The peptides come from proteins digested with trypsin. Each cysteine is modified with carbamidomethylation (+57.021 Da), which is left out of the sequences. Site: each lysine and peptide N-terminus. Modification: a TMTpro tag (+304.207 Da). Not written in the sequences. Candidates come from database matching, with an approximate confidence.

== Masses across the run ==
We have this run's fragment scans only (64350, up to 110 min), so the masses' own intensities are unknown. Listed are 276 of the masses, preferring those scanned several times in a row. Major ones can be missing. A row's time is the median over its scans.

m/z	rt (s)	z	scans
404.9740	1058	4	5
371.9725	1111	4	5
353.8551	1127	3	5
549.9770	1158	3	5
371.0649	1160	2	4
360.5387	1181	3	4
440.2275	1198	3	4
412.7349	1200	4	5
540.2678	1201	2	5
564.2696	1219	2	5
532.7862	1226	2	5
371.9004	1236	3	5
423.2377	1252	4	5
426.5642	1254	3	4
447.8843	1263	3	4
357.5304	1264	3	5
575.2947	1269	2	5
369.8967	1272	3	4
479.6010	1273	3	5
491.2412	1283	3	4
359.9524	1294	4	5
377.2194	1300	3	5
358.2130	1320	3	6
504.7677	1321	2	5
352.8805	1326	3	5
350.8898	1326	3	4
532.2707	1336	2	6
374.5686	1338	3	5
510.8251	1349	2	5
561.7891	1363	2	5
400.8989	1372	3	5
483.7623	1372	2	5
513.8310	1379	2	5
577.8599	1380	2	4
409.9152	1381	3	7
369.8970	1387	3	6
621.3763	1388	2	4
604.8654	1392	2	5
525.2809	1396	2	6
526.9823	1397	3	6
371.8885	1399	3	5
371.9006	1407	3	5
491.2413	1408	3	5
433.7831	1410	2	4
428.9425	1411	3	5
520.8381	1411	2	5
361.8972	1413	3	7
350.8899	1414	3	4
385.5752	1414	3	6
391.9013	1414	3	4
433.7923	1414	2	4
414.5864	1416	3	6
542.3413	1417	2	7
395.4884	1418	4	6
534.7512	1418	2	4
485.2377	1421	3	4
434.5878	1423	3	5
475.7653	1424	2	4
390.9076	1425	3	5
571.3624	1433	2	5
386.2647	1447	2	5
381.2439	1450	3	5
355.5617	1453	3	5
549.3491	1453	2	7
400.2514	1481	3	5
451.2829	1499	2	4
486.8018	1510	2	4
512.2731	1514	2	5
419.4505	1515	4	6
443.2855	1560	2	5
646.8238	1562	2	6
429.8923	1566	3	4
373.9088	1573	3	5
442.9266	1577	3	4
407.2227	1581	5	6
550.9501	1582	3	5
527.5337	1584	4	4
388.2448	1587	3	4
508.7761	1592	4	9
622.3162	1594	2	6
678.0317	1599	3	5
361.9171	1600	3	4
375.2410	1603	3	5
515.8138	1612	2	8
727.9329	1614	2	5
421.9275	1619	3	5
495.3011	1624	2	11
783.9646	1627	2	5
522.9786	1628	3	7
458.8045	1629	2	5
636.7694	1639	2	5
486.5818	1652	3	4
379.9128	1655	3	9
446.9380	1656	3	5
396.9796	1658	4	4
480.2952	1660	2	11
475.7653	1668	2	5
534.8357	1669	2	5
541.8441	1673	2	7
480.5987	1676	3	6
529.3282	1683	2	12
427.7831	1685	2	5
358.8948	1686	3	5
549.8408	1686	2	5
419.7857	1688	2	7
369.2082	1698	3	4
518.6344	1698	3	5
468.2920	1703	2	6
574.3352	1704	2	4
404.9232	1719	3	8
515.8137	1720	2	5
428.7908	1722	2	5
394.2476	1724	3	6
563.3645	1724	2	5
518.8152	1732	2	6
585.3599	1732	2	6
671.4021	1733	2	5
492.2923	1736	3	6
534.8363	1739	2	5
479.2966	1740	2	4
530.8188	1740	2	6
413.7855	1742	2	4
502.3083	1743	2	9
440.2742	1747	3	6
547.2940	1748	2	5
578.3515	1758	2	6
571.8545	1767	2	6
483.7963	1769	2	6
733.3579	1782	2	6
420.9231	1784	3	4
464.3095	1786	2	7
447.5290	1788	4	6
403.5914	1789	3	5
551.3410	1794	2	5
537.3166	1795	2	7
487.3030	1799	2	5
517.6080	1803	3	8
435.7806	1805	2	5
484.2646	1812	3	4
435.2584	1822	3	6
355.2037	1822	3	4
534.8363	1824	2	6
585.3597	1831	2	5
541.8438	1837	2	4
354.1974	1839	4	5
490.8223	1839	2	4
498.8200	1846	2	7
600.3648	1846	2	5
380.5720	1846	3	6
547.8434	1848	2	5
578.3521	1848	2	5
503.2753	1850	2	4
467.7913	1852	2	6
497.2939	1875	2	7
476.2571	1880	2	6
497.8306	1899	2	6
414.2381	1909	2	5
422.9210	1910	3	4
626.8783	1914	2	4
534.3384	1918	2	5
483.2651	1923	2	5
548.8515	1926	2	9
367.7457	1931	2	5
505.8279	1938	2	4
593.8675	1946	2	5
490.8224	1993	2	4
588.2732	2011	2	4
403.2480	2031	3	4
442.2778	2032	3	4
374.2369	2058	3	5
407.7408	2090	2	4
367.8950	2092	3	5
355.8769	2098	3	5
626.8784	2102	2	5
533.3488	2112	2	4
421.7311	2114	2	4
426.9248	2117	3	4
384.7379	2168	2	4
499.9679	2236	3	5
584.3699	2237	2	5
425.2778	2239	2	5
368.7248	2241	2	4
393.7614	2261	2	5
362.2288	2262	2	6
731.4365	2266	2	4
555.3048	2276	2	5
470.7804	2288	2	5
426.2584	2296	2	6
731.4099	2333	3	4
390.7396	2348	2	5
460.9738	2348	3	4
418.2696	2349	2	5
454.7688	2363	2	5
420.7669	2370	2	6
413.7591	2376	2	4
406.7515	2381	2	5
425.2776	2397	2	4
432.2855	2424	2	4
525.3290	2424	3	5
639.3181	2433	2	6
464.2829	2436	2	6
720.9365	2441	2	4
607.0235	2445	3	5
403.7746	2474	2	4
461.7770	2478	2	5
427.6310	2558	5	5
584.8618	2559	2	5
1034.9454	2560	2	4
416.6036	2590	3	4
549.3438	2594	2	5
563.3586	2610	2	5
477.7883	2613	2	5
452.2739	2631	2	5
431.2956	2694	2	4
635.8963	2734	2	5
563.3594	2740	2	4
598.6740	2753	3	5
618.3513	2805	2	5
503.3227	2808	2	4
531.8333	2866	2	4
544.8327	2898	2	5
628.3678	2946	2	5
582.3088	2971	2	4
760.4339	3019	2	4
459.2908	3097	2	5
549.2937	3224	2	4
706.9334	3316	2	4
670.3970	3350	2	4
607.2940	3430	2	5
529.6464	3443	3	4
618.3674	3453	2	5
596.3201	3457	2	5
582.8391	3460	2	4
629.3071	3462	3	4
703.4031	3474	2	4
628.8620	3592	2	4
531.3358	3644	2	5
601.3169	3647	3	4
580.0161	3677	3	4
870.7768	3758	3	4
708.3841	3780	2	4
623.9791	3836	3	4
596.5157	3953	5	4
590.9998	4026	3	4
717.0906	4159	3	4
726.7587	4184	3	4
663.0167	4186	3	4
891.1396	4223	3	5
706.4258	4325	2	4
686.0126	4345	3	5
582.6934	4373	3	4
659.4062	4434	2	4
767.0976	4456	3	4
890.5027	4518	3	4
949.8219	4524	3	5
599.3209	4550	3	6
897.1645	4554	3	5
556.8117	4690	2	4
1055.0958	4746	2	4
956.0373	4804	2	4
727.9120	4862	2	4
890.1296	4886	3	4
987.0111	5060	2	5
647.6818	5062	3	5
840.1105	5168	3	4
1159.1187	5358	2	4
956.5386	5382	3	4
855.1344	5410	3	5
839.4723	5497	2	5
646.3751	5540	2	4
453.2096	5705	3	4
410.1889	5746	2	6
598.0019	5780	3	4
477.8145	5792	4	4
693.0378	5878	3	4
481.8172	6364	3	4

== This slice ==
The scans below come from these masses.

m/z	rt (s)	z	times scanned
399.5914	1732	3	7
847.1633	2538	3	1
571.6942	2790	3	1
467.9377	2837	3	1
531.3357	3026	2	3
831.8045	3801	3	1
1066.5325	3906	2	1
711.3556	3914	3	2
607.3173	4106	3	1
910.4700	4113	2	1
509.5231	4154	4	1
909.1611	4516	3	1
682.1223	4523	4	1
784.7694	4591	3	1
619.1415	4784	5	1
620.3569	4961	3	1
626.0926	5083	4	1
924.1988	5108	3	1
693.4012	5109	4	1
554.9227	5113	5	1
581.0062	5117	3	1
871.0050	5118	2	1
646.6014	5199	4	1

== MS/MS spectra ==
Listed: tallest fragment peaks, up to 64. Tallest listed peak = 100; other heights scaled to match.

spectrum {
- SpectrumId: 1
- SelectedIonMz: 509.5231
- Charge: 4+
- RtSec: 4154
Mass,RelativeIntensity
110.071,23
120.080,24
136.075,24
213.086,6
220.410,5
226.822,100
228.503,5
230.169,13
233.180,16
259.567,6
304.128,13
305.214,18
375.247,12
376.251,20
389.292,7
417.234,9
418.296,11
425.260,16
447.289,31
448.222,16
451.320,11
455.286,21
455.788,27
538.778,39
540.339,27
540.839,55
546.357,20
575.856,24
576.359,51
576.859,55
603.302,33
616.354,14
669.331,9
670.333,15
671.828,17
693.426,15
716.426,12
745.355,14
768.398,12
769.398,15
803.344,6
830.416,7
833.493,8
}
Assignments:
110.071,immonium H
120.080,immonium F
305.214,cleaved tag
376.251,b1
447.289,b2
448.222,y11(3+)
538.778,y9(2+)
546.357,b3
603.302,y10(2+)
671.828,y11(2+)
693.426,b4
830.416,y14(2+)
Sequence: AAVFHEGMSIIERDR (highly likely)

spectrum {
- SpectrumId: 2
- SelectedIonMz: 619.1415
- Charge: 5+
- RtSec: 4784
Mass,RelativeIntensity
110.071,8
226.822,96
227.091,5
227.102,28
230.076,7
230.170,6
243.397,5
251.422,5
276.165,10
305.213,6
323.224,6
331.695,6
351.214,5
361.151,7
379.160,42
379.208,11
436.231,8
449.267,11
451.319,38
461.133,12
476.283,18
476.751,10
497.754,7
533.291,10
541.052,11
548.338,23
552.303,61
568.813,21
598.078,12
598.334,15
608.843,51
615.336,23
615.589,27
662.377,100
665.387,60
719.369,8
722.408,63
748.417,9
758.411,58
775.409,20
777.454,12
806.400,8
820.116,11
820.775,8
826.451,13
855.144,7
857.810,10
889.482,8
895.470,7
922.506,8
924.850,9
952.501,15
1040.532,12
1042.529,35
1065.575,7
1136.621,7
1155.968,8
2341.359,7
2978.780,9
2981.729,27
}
Assignments: -
Sequence: no reliable match

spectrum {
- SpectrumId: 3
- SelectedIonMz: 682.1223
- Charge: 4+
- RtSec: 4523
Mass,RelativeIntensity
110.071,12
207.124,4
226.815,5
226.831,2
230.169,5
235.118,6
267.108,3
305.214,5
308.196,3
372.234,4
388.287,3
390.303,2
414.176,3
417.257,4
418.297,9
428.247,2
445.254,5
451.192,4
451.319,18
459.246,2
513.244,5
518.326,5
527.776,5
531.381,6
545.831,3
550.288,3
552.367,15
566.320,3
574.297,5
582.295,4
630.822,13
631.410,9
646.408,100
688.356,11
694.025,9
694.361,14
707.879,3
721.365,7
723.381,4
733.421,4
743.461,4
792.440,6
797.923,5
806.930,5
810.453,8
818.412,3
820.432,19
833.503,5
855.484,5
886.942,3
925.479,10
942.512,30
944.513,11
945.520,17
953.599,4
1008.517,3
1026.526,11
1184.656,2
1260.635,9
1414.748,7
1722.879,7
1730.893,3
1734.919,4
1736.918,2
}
Assignments:
110.071,immonium H
207.124,internal PH-28
235.118,internal PH
267.108,internal HE
305.214,cleaved tag
308.196,internal PPL
390.303,a1
414.176,internal HEF
418.297,b1
445.254,internal PPLH
451.192,internal PHTD
451.319,y1
513.244,internal HEFV
531.381,b2
545.831,b7(2+)
552.367,y2
574.297,internal PPLHE
582.295,y7(2+)
630.822,y8(2+)
646.408,b3
694.025,y15(3+)
694.361,y15(3+) M+1
721.365,internal PPLHEF
723.381,internal PLHEFV
733.421,b10(2+)
743.461,b4
792.440,y4-18
810.453,y4
818.412,y11(2+)
886.942,y12(2+)
925.479,y5
953.599,b6
1008.517,y6-18
1026.526,y6
1260.635,y8
Sequence: LLDPPLHEFVPHTDEETK (almost certain)

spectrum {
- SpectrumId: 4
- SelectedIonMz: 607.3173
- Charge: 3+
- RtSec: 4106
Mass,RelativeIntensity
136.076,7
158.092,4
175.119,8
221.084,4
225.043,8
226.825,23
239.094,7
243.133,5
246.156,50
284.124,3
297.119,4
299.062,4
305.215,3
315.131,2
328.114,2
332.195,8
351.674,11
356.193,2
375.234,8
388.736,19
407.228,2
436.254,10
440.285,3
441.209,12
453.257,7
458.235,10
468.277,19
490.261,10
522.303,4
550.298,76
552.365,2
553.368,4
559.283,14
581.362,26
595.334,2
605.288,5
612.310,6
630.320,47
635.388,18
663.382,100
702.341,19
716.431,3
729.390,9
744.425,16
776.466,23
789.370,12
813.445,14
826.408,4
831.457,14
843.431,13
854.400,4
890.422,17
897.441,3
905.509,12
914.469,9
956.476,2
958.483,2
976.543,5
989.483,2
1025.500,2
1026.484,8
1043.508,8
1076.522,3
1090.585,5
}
Assignments:
136.076,immonium Y
158.092,y1-17
175.119,y1
305.215,cleaved tag
328.114,internal PDD
351.674,y6(2+)
375.234,y3
440.285,a1
468.277,b1
490.261,y4
553.368,a2
581.362,b2
605.288,y5
702.341,y6
716.431,a3
744.425,b3
789.370,y7
813.445,b4-18
831.457,b4
890.422,y8
989.483,y9
1076.522,y10
Sequence: YLYSVTSPDDSLR (almost certain)
Probable second peptide in the scan: MNIIEANVATPDAR (3+), giving y2 246.156, y4 458.235, b2 550.298, y5 559.283, y6 630.320, b3 663.382, y7 729.390, b4 776.466, y8 843.431, b5 905.509, y9 914.469, b6 976.543, y10 1043.508, b7 1090.585

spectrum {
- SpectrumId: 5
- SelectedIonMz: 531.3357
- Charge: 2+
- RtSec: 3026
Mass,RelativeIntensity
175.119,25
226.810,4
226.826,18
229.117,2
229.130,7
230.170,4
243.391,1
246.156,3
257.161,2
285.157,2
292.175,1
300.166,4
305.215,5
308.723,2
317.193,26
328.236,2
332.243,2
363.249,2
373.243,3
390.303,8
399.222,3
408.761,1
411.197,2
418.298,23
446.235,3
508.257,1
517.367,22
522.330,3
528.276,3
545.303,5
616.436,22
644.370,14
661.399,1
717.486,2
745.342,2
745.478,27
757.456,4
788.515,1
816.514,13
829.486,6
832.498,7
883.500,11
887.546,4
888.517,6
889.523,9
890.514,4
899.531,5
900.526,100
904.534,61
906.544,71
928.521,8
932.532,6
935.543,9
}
Assignments:
175.119,y1
229.130,y2-17
246.156,y2
300.166,y3-17
305.215,cleaved tag
317.193,y3
390.303,a1
399.222,internal VVEA
418.298,b1
446.235,y4
517.367,b2
522.330,parent-18(2+)
528.276,y5-17
545.303,y5
616.436,b3
644.370,y6
717.486,a4
745.478,b4
788.515,a5
816.514,b5
887.546,b6
Sequence: IVVEAAR (almost certain)

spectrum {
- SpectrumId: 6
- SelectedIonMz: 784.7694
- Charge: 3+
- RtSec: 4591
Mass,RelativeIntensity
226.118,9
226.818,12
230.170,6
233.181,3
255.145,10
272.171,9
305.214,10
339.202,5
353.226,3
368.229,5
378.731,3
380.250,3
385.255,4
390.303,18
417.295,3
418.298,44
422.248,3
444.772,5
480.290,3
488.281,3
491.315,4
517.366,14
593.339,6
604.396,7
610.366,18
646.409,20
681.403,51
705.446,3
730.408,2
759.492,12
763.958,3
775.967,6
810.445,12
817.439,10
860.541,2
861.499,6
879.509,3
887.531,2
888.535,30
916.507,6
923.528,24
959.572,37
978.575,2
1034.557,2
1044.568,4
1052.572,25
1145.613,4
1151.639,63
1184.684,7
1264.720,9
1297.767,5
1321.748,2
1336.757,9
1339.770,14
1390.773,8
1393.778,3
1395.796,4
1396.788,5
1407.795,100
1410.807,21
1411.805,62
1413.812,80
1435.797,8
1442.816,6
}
Assignments:
305.214,cleaved tag
488.281,y4
491.315,b2
604.396,b3
705.446,b4
730.408,y6
817.439,y7
861.499,b6-18
879.509,b6
916.507,y8
978.575,b7
1044.568,y9
1145.613,y10
Sequence: SVITSSVTQTQVSLELAER (highly likely)
Probable second peptide in the scan: IVELEAPQLPR (2+), giving y2 272.171, y3 385.255, b2 517.366, y5 610.366, b3 646.409, y6 681.403, b4 759.492, y7 810.445, b5 888.535, y8 923.528, b6 959.572, y9 1052.572, y10 1151.639, b8 1184.684, b9 1297.767

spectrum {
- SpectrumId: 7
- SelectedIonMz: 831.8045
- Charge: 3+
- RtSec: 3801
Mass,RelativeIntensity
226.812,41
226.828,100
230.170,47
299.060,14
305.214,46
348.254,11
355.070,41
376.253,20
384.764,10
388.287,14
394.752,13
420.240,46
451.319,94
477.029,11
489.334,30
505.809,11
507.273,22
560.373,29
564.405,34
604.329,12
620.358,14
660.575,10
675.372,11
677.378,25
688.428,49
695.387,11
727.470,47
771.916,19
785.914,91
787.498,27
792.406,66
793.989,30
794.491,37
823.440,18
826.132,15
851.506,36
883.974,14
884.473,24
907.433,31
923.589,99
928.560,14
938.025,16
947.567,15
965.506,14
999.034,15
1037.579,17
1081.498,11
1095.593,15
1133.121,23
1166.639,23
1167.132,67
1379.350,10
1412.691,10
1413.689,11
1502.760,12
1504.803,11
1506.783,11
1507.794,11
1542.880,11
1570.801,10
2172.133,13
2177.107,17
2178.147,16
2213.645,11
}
Assignments:
305.214,cleaved tag
420.240,b1
451.319,y1
507.273,b2
564.405,y2
620.358,b3
677.378,b4
727.470,y3
785.914,b10(2+)
792.406,b5
793.989,y9(2+)
794.491,y9(2+) M+1
826.132,parent-17(3+)
851.506,y10(2+)
883.974,b12(2+)
884.473,b12(2+) M+1
907.433,b6
923.589,y5
965.506,b13(2+)
1037.579,y14(2+)
1081.498,b8
Sequence: DSLGN[Deamidated]DSSGKPVYLK (almost certain)

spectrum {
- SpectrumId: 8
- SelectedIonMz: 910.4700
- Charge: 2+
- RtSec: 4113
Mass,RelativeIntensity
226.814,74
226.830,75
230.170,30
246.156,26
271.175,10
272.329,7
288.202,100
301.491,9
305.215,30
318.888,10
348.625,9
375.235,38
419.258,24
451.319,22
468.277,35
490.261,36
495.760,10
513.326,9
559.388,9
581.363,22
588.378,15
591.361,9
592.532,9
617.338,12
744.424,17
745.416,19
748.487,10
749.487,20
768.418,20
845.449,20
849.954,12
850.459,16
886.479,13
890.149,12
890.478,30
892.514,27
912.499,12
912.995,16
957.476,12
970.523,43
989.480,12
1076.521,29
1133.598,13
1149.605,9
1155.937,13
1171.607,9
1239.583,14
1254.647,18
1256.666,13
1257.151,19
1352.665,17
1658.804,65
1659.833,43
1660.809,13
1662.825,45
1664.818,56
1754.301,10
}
Same neutral mass as scan 4, in a different charge state and at about the same time. Shared peaks include scan 4's b1, b2, b3, y3, y4, y9 and y10.
Assignments:
271.175,y2-17
288.202,y2
305.215,cleaved tag
375.235,y3
468.277,b1
490.261,y4
581.363,b2
744.424,b3
989.480,y9
1076.521,y10
1239.583,y11
1352.665,y12
Sequence: YLYSVTSPDDSLR (almost certain)

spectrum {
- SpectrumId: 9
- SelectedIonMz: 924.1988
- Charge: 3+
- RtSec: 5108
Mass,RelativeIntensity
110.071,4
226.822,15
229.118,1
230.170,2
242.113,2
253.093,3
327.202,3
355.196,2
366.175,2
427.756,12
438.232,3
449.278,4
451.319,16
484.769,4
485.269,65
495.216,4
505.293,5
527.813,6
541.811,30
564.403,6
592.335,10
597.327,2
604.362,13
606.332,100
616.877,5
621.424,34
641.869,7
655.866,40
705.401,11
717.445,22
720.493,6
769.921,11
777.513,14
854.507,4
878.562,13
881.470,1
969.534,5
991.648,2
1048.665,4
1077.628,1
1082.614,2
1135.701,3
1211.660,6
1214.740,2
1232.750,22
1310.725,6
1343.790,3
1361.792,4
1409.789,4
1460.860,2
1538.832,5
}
Assignments:
110.071,immonium H
229.118,internal DL
242.113,internal PSG
253.093,internal HD
327.202,internal GVGL
355.196,internal PSGL
366.175,internal LHD
427.756,b5(2+)
451.319,y1
485.269,b6(2+)
495.216,internal HDLE
505.293,b2
541.811,b7(2+)
564.403,y2
597.327,b8-18(2+)
604.362,b3
606.332,b8(2+)
616.877,y10(2+)
621.424,y3
655.866,b9(2+)
705.401,b10(2+)
717.445,b4
720.493,y4
769.921,b11(2+)
777.513,y5
854.507,b5
878.562,y6
881.470,b14-18(2+)
969.534,b6
991.648,y7
1048.665,y8
1082.614,b7
1135.701,y9
1211.660,b8
1214.740,y10-18
1232.750,y10
1310.725,b9
1343.790,y11-18
1361.792,y11
1409.789,b10
1460.860,y12
1538.832,b11
Sequence: EAVLHDLEVVEPSGLTGVGLK (almost certain)

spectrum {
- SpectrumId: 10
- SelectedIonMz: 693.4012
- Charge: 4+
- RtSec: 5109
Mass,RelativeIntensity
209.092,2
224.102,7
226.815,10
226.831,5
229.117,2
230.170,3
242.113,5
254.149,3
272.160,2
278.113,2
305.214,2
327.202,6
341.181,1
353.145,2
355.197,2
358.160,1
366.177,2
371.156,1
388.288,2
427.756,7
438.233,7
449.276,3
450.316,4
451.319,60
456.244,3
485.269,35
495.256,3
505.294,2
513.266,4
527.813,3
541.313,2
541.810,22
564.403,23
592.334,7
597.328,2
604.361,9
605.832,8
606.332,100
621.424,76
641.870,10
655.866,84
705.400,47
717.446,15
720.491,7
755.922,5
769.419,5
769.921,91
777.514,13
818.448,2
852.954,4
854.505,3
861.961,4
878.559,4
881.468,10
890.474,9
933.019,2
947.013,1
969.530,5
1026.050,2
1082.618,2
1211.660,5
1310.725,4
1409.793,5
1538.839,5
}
The same neutral mass as scan 9, at another charge and at about the same time. Shared peaks include scan 9's b11, b11(2+), y1, y2, y3, y4, y5 and y6.
Assignments:
224.102,internal PSG-18
229.117,internal DL
242.113,internal PSG
254.149,internal GLT-18
272.160,internal GLT
305.214,cleaved tag
327.202,internal GVGL
355.197,internal PSGL
358.160,internal DLE
366.177,internal LHD
371.156,internal EPSG
427.756,b5(2+)
451.319,y1
456.244,internal PSGLT
485.269,b6(2+)
505.294,b2
513.266,internal PSGLTG
541.810,b7(2+)
564.403,y2
597.328,b8-18(2+)
604.361,b3
606.332,b8(2+)
621.424,y3
655.866,b9(2+)
705.400,b10(2+)
717.446,b4
720.491,y4
769.921,b11(2+)
777.514,y5
818.448,b12(2+)
852.954,b13-18(2+)
854.505,b5
861.961,b13(2+)
878.559,y6
881.468,b14-18(2+)
890.474,b14(2+)
947.013,b15(2+)
969.530,b6
1026.050,b17(2+)
1082.618,b7
1211.660,b8
1310.725,b9
1409.793,b10
1538.839,b11
Sequence: EAVLHDLEVVEPSGLTGVGLK (almost certain)

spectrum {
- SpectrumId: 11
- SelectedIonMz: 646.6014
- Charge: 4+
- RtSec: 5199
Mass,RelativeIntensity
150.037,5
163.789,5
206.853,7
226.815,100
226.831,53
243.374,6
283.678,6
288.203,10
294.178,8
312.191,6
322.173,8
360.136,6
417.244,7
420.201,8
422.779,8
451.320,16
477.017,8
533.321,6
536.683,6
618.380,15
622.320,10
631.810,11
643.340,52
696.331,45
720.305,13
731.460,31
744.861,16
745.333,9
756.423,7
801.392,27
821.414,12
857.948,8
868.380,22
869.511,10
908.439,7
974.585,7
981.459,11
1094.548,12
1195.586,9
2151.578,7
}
Assignments:
288.203,y2
322.173,y5(2+)
417.244,y3
631.810,b8(2+)
643.340,y5
696.331,b9(2+)
744.861,b10(2+)
756.423,y6
801.392,b11(2+)
857.948,b12(2+)
869.511,y7
Sequence: VFHSPM[Oxidation]NEEPLLLIPEELR (almost certain)

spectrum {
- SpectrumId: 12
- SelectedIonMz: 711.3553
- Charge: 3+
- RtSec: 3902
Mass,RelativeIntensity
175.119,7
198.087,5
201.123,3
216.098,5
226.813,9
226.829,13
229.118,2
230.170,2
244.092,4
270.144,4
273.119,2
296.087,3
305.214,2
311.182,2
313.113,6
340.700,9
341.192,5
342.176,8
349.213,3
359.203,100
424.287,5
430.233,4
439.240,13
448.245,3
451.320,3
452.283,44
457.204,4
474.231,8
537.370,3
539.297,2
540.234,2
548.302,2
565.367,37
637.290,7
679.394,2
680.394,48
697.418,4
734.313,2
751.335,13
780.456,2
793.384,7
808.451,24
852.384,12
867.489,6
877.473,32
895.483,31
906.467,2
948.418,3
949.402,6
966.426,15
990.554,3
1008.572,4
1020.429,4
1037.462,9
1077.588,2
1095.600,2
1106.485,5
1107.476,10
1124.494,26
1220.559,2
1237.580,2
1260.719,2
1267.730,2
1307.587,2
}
Assignments:
175.119,y1
198.087,internal QS-18
201.123,internal SI
216.098,internal QS
229.118,internal ID
244.092,internal DQ
273.119,internal SAN
305.214,cleaved tag
341.192,y3-18
342.176,y3-17
359.203,y3
424.287,a1
452.283,b1
457.204,y4-17
474.231,y4
537.370,a2
565.367,b2
637.290,y5
680.394,b3
734.313,y6-17
751.335,y6
780.456,a4
808.451,b4
852.384,y7
867.489,a5
877.473,b5-18
895.483,b5
948.418,y8-18
949.402,y8-17
966.426,y8
990.554,b6-18
1008.572,b6
1020.429,y9-17
1037.462,y9
1077.588,b7-18
1095.600,b7
1106.485,y10-18
1107.476,y10-17
1124.494,y10
1220.559,y11-17
1237.580,y11
1307.587,y12-17
Sequence: FIDQSISANTNYDPSR (almost certain)

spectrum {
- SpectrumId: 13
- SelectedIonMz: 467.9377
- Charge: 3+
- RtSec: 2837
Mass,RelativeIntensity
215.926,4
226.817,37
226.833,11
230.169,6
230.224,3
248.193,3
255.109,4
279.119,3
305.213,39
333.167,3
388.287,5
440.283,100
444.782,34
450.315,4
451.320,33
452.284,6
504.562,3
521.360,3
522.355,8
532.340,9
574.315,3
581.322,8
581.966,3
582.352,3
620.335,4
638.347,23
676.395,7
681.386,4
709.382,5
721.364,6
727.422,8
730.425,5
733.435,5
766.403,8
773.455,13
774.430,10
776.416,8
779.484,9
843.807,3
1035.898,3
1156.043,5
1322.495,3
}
Assignments:
305.213,cleaved tag
451.320,y1
452.284,b1
522.355,y2
581.322,b2
620.335,b3-18
638.347,b3
676.395,y4-17
681.386,a4
709.382,b4
766.403,b5
Sequence: FEGAGNAK (almost certain)

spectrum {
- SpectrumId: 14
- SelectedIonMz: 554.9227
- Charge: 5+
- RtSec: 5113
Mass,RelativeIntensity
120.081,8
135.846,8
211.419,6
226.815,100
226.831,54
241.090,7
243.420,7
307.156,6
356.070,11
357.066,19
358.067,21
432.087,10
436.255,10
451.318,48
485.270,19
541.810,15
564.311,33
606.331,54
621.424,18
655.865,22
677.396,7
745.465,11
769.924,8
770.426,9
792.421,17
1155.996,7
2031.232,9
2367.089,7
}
The same neutral mass as scan 10, at another charge and at about the same time. Recurring here: scan 10's b6(2+), b7(2+), b8(2+), b9(2+), b11(2+), y1 and y3.
Assignments:
451.318,y1
485.270,b6(2+)
541.810,b7(2+)
606.331,b8(2+)
621.424,y3
655.865,b9(2+)
769.924,b11(2+)
770.426,b11(2+) M+1
Sequence: EAVLHDLEVVEPSGLTGVGLK (highly likely)

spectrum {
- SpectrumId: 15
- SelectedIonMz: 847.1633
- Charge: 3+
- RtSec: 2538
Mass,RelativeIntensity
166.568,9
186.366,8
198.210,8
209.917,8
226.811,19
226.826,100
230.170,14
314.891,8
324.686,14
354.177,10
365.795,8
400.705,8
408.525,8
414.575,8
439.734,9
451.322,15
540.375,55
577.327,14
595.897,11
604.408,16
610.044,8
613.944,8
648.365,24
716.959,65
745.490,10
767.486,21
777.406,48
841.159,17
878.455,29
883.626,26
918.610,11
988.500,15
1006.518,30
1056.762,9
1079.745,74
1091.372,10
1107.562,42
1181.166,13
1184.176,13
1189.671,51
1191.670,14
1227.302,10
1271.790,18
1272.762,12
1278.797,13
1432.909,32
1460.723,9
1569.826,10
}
Assignments:
354.177,internal PQQ
451.322,y1
540.375,y4(2+)
577.327,b3
595.897,y5-17(2+)
604.408,y5(2+)
648.365,b4
716.959,y7(2+)
767.486,y8(2+)
777.406,b5
841.159,parent-18(3+)
878.455,b6
883.626,y2
988.500,b7-18
1006.518,b7
1079.745,y4
1107.562,b8
1432.909,y7
1460.723,b11
Sequence: SANAETQTPQQPVKK (almost certain)

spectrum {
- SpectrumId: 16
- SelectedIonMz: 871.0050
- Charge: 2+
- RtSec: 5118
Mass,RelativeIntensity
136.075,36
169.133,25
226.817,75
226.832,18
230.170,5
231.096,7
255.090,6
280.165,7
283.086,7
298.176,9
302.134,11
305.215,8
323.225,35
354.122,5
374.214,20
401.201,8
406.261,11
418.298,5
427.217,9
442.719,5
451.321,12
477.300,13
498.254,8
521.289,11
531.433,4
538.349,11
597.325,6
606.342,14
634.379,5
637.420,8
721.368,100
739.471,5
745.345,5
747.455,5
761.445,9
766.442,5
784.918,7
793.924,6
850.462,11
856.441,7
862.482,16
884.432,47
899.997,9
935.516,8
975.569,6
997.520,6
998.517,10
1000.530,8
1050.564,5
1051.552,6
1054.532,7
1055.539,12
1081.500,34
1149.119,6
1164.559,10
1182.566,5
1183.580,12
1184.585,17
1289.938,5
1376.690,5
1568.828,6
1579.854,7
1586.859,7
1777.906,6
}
Assignments:
305.215,cleaved tag
406.261,b1
451.321,y1
521.289,b2
634.379,b3
747.455,b4
766.442,y3
862.482,b5
975.569,b6
Sequence: TDIIDIWEK (highly likely)

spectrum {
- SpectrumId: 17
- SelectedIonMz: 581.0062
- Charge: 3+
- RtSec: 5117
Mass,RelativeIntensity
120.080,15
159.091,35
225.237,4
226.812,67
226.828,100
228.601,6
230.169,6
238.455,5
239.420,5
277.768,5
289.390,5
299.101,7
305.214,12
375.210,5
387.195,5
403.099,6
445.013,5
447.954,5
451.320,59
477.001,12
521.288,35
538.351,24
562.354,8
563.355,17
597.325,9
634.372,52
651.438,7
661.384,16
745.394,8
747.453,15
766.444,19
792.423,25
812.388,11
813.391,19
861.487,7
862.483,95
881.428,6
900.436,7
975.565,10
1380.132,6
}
Same neutral mass as scan 16, at another charge and at about the same time. Recurring here: that scan's b2, b3, b4, b5, b6, y1 and y3.
Assignments:
159.091,immonium W
305.214,cleaved tag
375.210,y3-17(2+)
451.320,y1
521.288,b2
562.354,y2-18
634.372,b3
747.453,b4
766.444,y3
862.483,b5
975.565,b6
Sequence: TDIIDIWEK (almost certain)

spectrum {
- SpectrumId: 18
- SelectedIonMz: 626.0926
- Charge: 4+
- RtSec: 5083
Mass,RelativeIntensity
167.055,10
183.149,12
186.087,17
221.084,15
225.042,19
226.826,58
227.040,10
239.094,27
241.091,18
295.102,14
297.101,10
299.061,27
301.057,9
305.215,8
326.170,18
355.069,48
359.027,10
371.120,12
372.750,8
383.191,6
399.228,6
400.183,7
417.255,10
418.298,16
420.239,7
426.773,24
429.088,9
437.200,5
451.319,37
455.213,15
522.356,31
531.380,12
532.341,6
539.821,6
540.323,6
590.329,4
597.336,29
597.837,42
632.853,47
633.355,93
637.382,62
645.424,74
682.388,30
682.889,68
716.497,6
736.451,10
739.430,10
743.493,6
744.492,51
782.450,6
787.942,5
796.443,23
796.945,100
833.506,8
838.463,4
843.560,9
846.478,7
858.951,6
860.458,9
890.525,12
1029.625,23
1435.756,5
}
Assignments: -
Sequence: no reliable match

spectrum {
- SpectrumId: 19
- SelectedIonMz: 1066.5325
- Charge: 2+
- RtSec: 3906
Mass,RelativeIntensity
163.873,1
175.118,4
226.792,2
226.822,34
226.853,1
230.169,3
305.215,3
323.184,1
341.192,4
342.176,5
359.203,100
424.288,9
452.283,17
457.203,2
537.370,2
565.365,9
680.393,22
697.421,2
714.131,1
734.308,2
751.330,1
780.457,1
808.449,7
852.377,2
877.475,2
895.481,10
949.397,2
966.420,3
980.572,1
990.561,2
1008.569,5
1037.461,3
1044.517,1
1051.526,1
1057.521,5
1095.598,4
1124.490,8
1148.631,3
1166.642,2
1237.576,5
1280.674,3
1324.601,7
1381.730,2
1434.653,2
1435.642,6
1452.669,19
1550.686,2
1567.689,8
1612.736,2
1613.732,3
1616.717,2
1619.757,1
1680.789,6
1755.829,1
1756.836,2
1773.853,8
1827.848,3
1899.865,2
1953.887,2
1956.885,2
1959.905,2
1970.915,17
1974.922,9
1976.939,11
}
Same neutral mass as scan 12, at another charge and at about the same time. Shared peaks include that scan's y1, y3, y6, y7, y8, y9, y10 and y11.
Assignments:
175.118,y1
305.215,cleaved tag
341.192,y3-18
342.176,y3-17
359.203,y3
424.288,a1
452.283,b1
457.203,y4-17
537.370,a2
565.365,b2
680.393,b3
734.308,y6-17
751.330,y6
780.457,a4
808.449,b4
852.377,y7
877.475,b5-18
895.481,b5
949.397,y8-17
966.420,y8
980.572,a6
990.561,b6-18
1008.569,b6
1037.461,y9
1057.521,parent-18(2+)
1095.598,b7
1124.490,y10
1148.631,b8-18
1166.642,b8
1237.576,y11
1280.674,b9
1324.601,y12
1381.730,b10
1434.653,y13-18
1435.642,y13-17
1452.669,y13
1550.686,y14-17
1567.689,y14
1680.789,y15
1755.829,b13-18
1756.836,b13-17
1773.853,b13
Sequence: FIDQSISANTNYDPSR (almost certain)

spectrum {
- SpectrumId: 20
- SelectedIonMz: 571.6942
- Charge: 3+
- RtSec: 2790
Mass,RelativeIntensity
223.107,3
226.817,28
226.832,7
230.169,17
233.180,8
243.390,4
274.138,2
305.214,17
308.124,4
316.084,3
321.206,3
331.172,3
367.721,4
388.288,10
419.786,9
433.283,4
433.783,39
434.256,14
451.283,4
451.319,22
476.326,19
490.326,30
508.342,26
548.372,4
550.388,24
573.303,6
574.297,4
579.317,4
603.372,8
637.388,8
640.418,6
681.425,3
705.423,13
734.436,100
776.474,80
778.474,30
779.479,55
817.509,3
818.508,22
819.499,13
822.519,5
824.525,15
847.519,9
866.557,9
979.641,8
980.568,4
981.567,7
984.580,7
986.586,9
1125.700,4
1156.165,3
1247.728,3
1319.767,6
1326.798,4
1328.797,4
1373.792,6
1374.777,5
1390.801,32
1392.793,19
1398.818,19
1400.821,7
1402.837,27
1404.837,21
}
Assignments:
305.214,cleaved tag
367.721,y4(2+)
433.783,b2(2+)
434.256,b1
451.319,y1
490.326,b3(2+)
508.342,y2
603.372,b5(2+)
637.388,y3
640.418,y6(2+)
734.436,y4
847.519,y5
866.557,b2
979.641,b3
Sequence: EKIPEGK (almost certain)

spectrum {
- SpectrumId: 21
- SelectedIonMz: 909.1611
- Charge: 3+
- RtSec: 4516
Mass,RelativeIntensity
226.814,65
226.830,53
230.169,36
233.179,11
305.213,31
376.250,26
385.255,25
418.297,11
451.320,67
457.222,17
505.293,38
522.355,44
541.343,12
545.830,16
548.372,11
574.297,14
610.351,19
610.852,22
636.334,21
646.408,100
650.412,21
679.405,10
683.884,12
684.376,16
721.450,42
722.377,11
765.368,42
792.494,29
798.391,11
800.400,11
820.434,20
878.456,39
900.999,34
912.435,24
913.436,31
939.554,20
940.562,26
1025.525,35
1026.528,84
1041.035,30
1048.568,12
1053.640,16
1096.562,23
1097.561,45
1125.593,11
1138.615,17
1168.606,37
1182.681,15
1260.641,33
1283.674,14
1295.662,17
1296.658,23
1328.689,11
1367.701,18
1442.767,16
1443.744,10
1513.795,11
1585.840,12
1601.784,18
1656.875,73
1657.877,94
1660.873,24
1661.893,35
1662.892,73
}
Same neutral mass as scan 3, in a different charge state and at about the same time. Recurring here: that scan's b1, b3, b7(2+), y1, y6 and y8.
Assignments:
305.213,cleaved tag
418.297,b1
451.320,y1
545.830,b7(2+)
574.297,internal PPLHE
610.351,b8(2+)
610.852,b8(2+) M+1
646.408,b3
683.884,b9(2+)
900.999,b13(2+)
1026.528,y6
1260.641,y8
Sequence: LLDPPLHEFVPHTDEETK (almost certain)

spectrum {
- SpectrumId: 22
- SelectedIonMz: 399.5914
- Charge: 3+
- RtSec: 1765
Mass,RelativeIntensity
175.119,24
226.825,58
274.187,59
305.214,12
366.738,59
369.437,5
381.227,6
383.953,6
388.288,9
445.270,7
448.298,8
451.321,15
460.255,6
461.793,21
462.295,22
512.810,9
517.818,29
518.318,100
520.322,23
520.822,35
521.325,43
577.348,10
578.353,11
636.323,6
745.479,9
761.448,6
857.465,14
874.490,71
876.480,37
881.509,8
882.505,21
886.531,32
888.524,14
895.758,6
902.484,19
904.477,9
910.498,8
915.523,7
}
Assignments: -
Sequence: not identified

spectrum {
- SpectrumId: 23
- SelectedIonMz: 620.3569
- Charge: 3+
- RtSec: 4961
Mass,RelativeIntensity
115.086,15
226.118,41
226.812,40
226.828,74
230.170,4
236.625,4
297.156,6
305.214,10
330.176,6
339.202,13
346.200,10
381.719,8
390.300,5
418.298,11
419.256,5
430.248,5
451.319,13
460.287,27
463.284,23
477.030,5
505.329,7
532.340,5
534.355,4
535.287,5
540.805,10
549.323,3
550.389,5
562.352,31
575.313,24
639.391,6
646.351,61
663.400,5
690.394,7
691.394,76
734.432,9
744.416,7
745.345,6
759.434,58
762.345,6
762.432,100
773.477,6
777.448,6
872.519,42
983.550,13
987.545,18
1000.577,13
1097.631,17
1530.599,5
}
Assignments:
226.118,internal PQ
297.156,internal APQ
305.214,cleaved tag
330.176,y3-17
339.202,internal PQL
460.287,y4
463.284,b2
534.355,a3
540.805,y10-17(2+)
549.323,y10(2+)
562.352,b3
575.313,y5
646.351,y6
663.400,a4
691.394,b4
734.432,a5
744.416,b5-18
759.434,y7
762.432,b5
872.519,y8
983.550,y9-17
987.545,b7
1000.577,y9
1097.631,y10
Sequence: GTVEAPQLLADITAR (almost certain)

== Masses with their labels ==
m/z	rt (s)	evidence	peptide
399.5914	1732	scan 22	no label
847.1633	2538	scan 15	SANAETQTPQQPVKK
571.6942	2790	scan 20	EKIPEGK
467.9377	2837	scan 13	FEGAGNAK
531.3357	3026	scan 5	IVVEAAR
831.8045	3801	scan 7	DSLGN[Deamidated]DSSGKPVYLK
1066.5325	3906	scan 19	FIDQSISANTNYDPSR
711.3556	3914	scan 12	FIDQSISANTNYDPSR
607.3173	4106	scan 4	YLYSVTSPDDSLR
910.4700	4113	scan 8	YLYSVTSPDDSLR
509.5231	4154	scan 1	AAVFHEGMSIIERDR
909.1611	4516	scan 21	LLDPPLHEFVPHTDEETK
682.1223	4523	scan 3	LLDPPLHEFVPHTDEETK
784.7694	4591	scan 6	SVITSSVTQTQVSLELAER
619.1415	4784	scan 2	no label
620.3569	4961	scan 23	GTVEAPQLLADITAR
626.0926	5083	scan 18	no label
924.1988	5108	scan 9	EAVLHDLEVVEPSGLTGVGLK
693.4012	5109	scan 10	EAVLHDLEVVEPSGLTGVGLK
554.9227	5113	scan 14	EAVLHDLEVVEPSGLTGVGLK
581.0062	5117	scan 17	TDIIDIWEK
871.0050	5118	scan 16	TDIIDIWEK
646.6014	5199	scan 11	VFHSPM[Oxidation]NEEPLLLIPEELR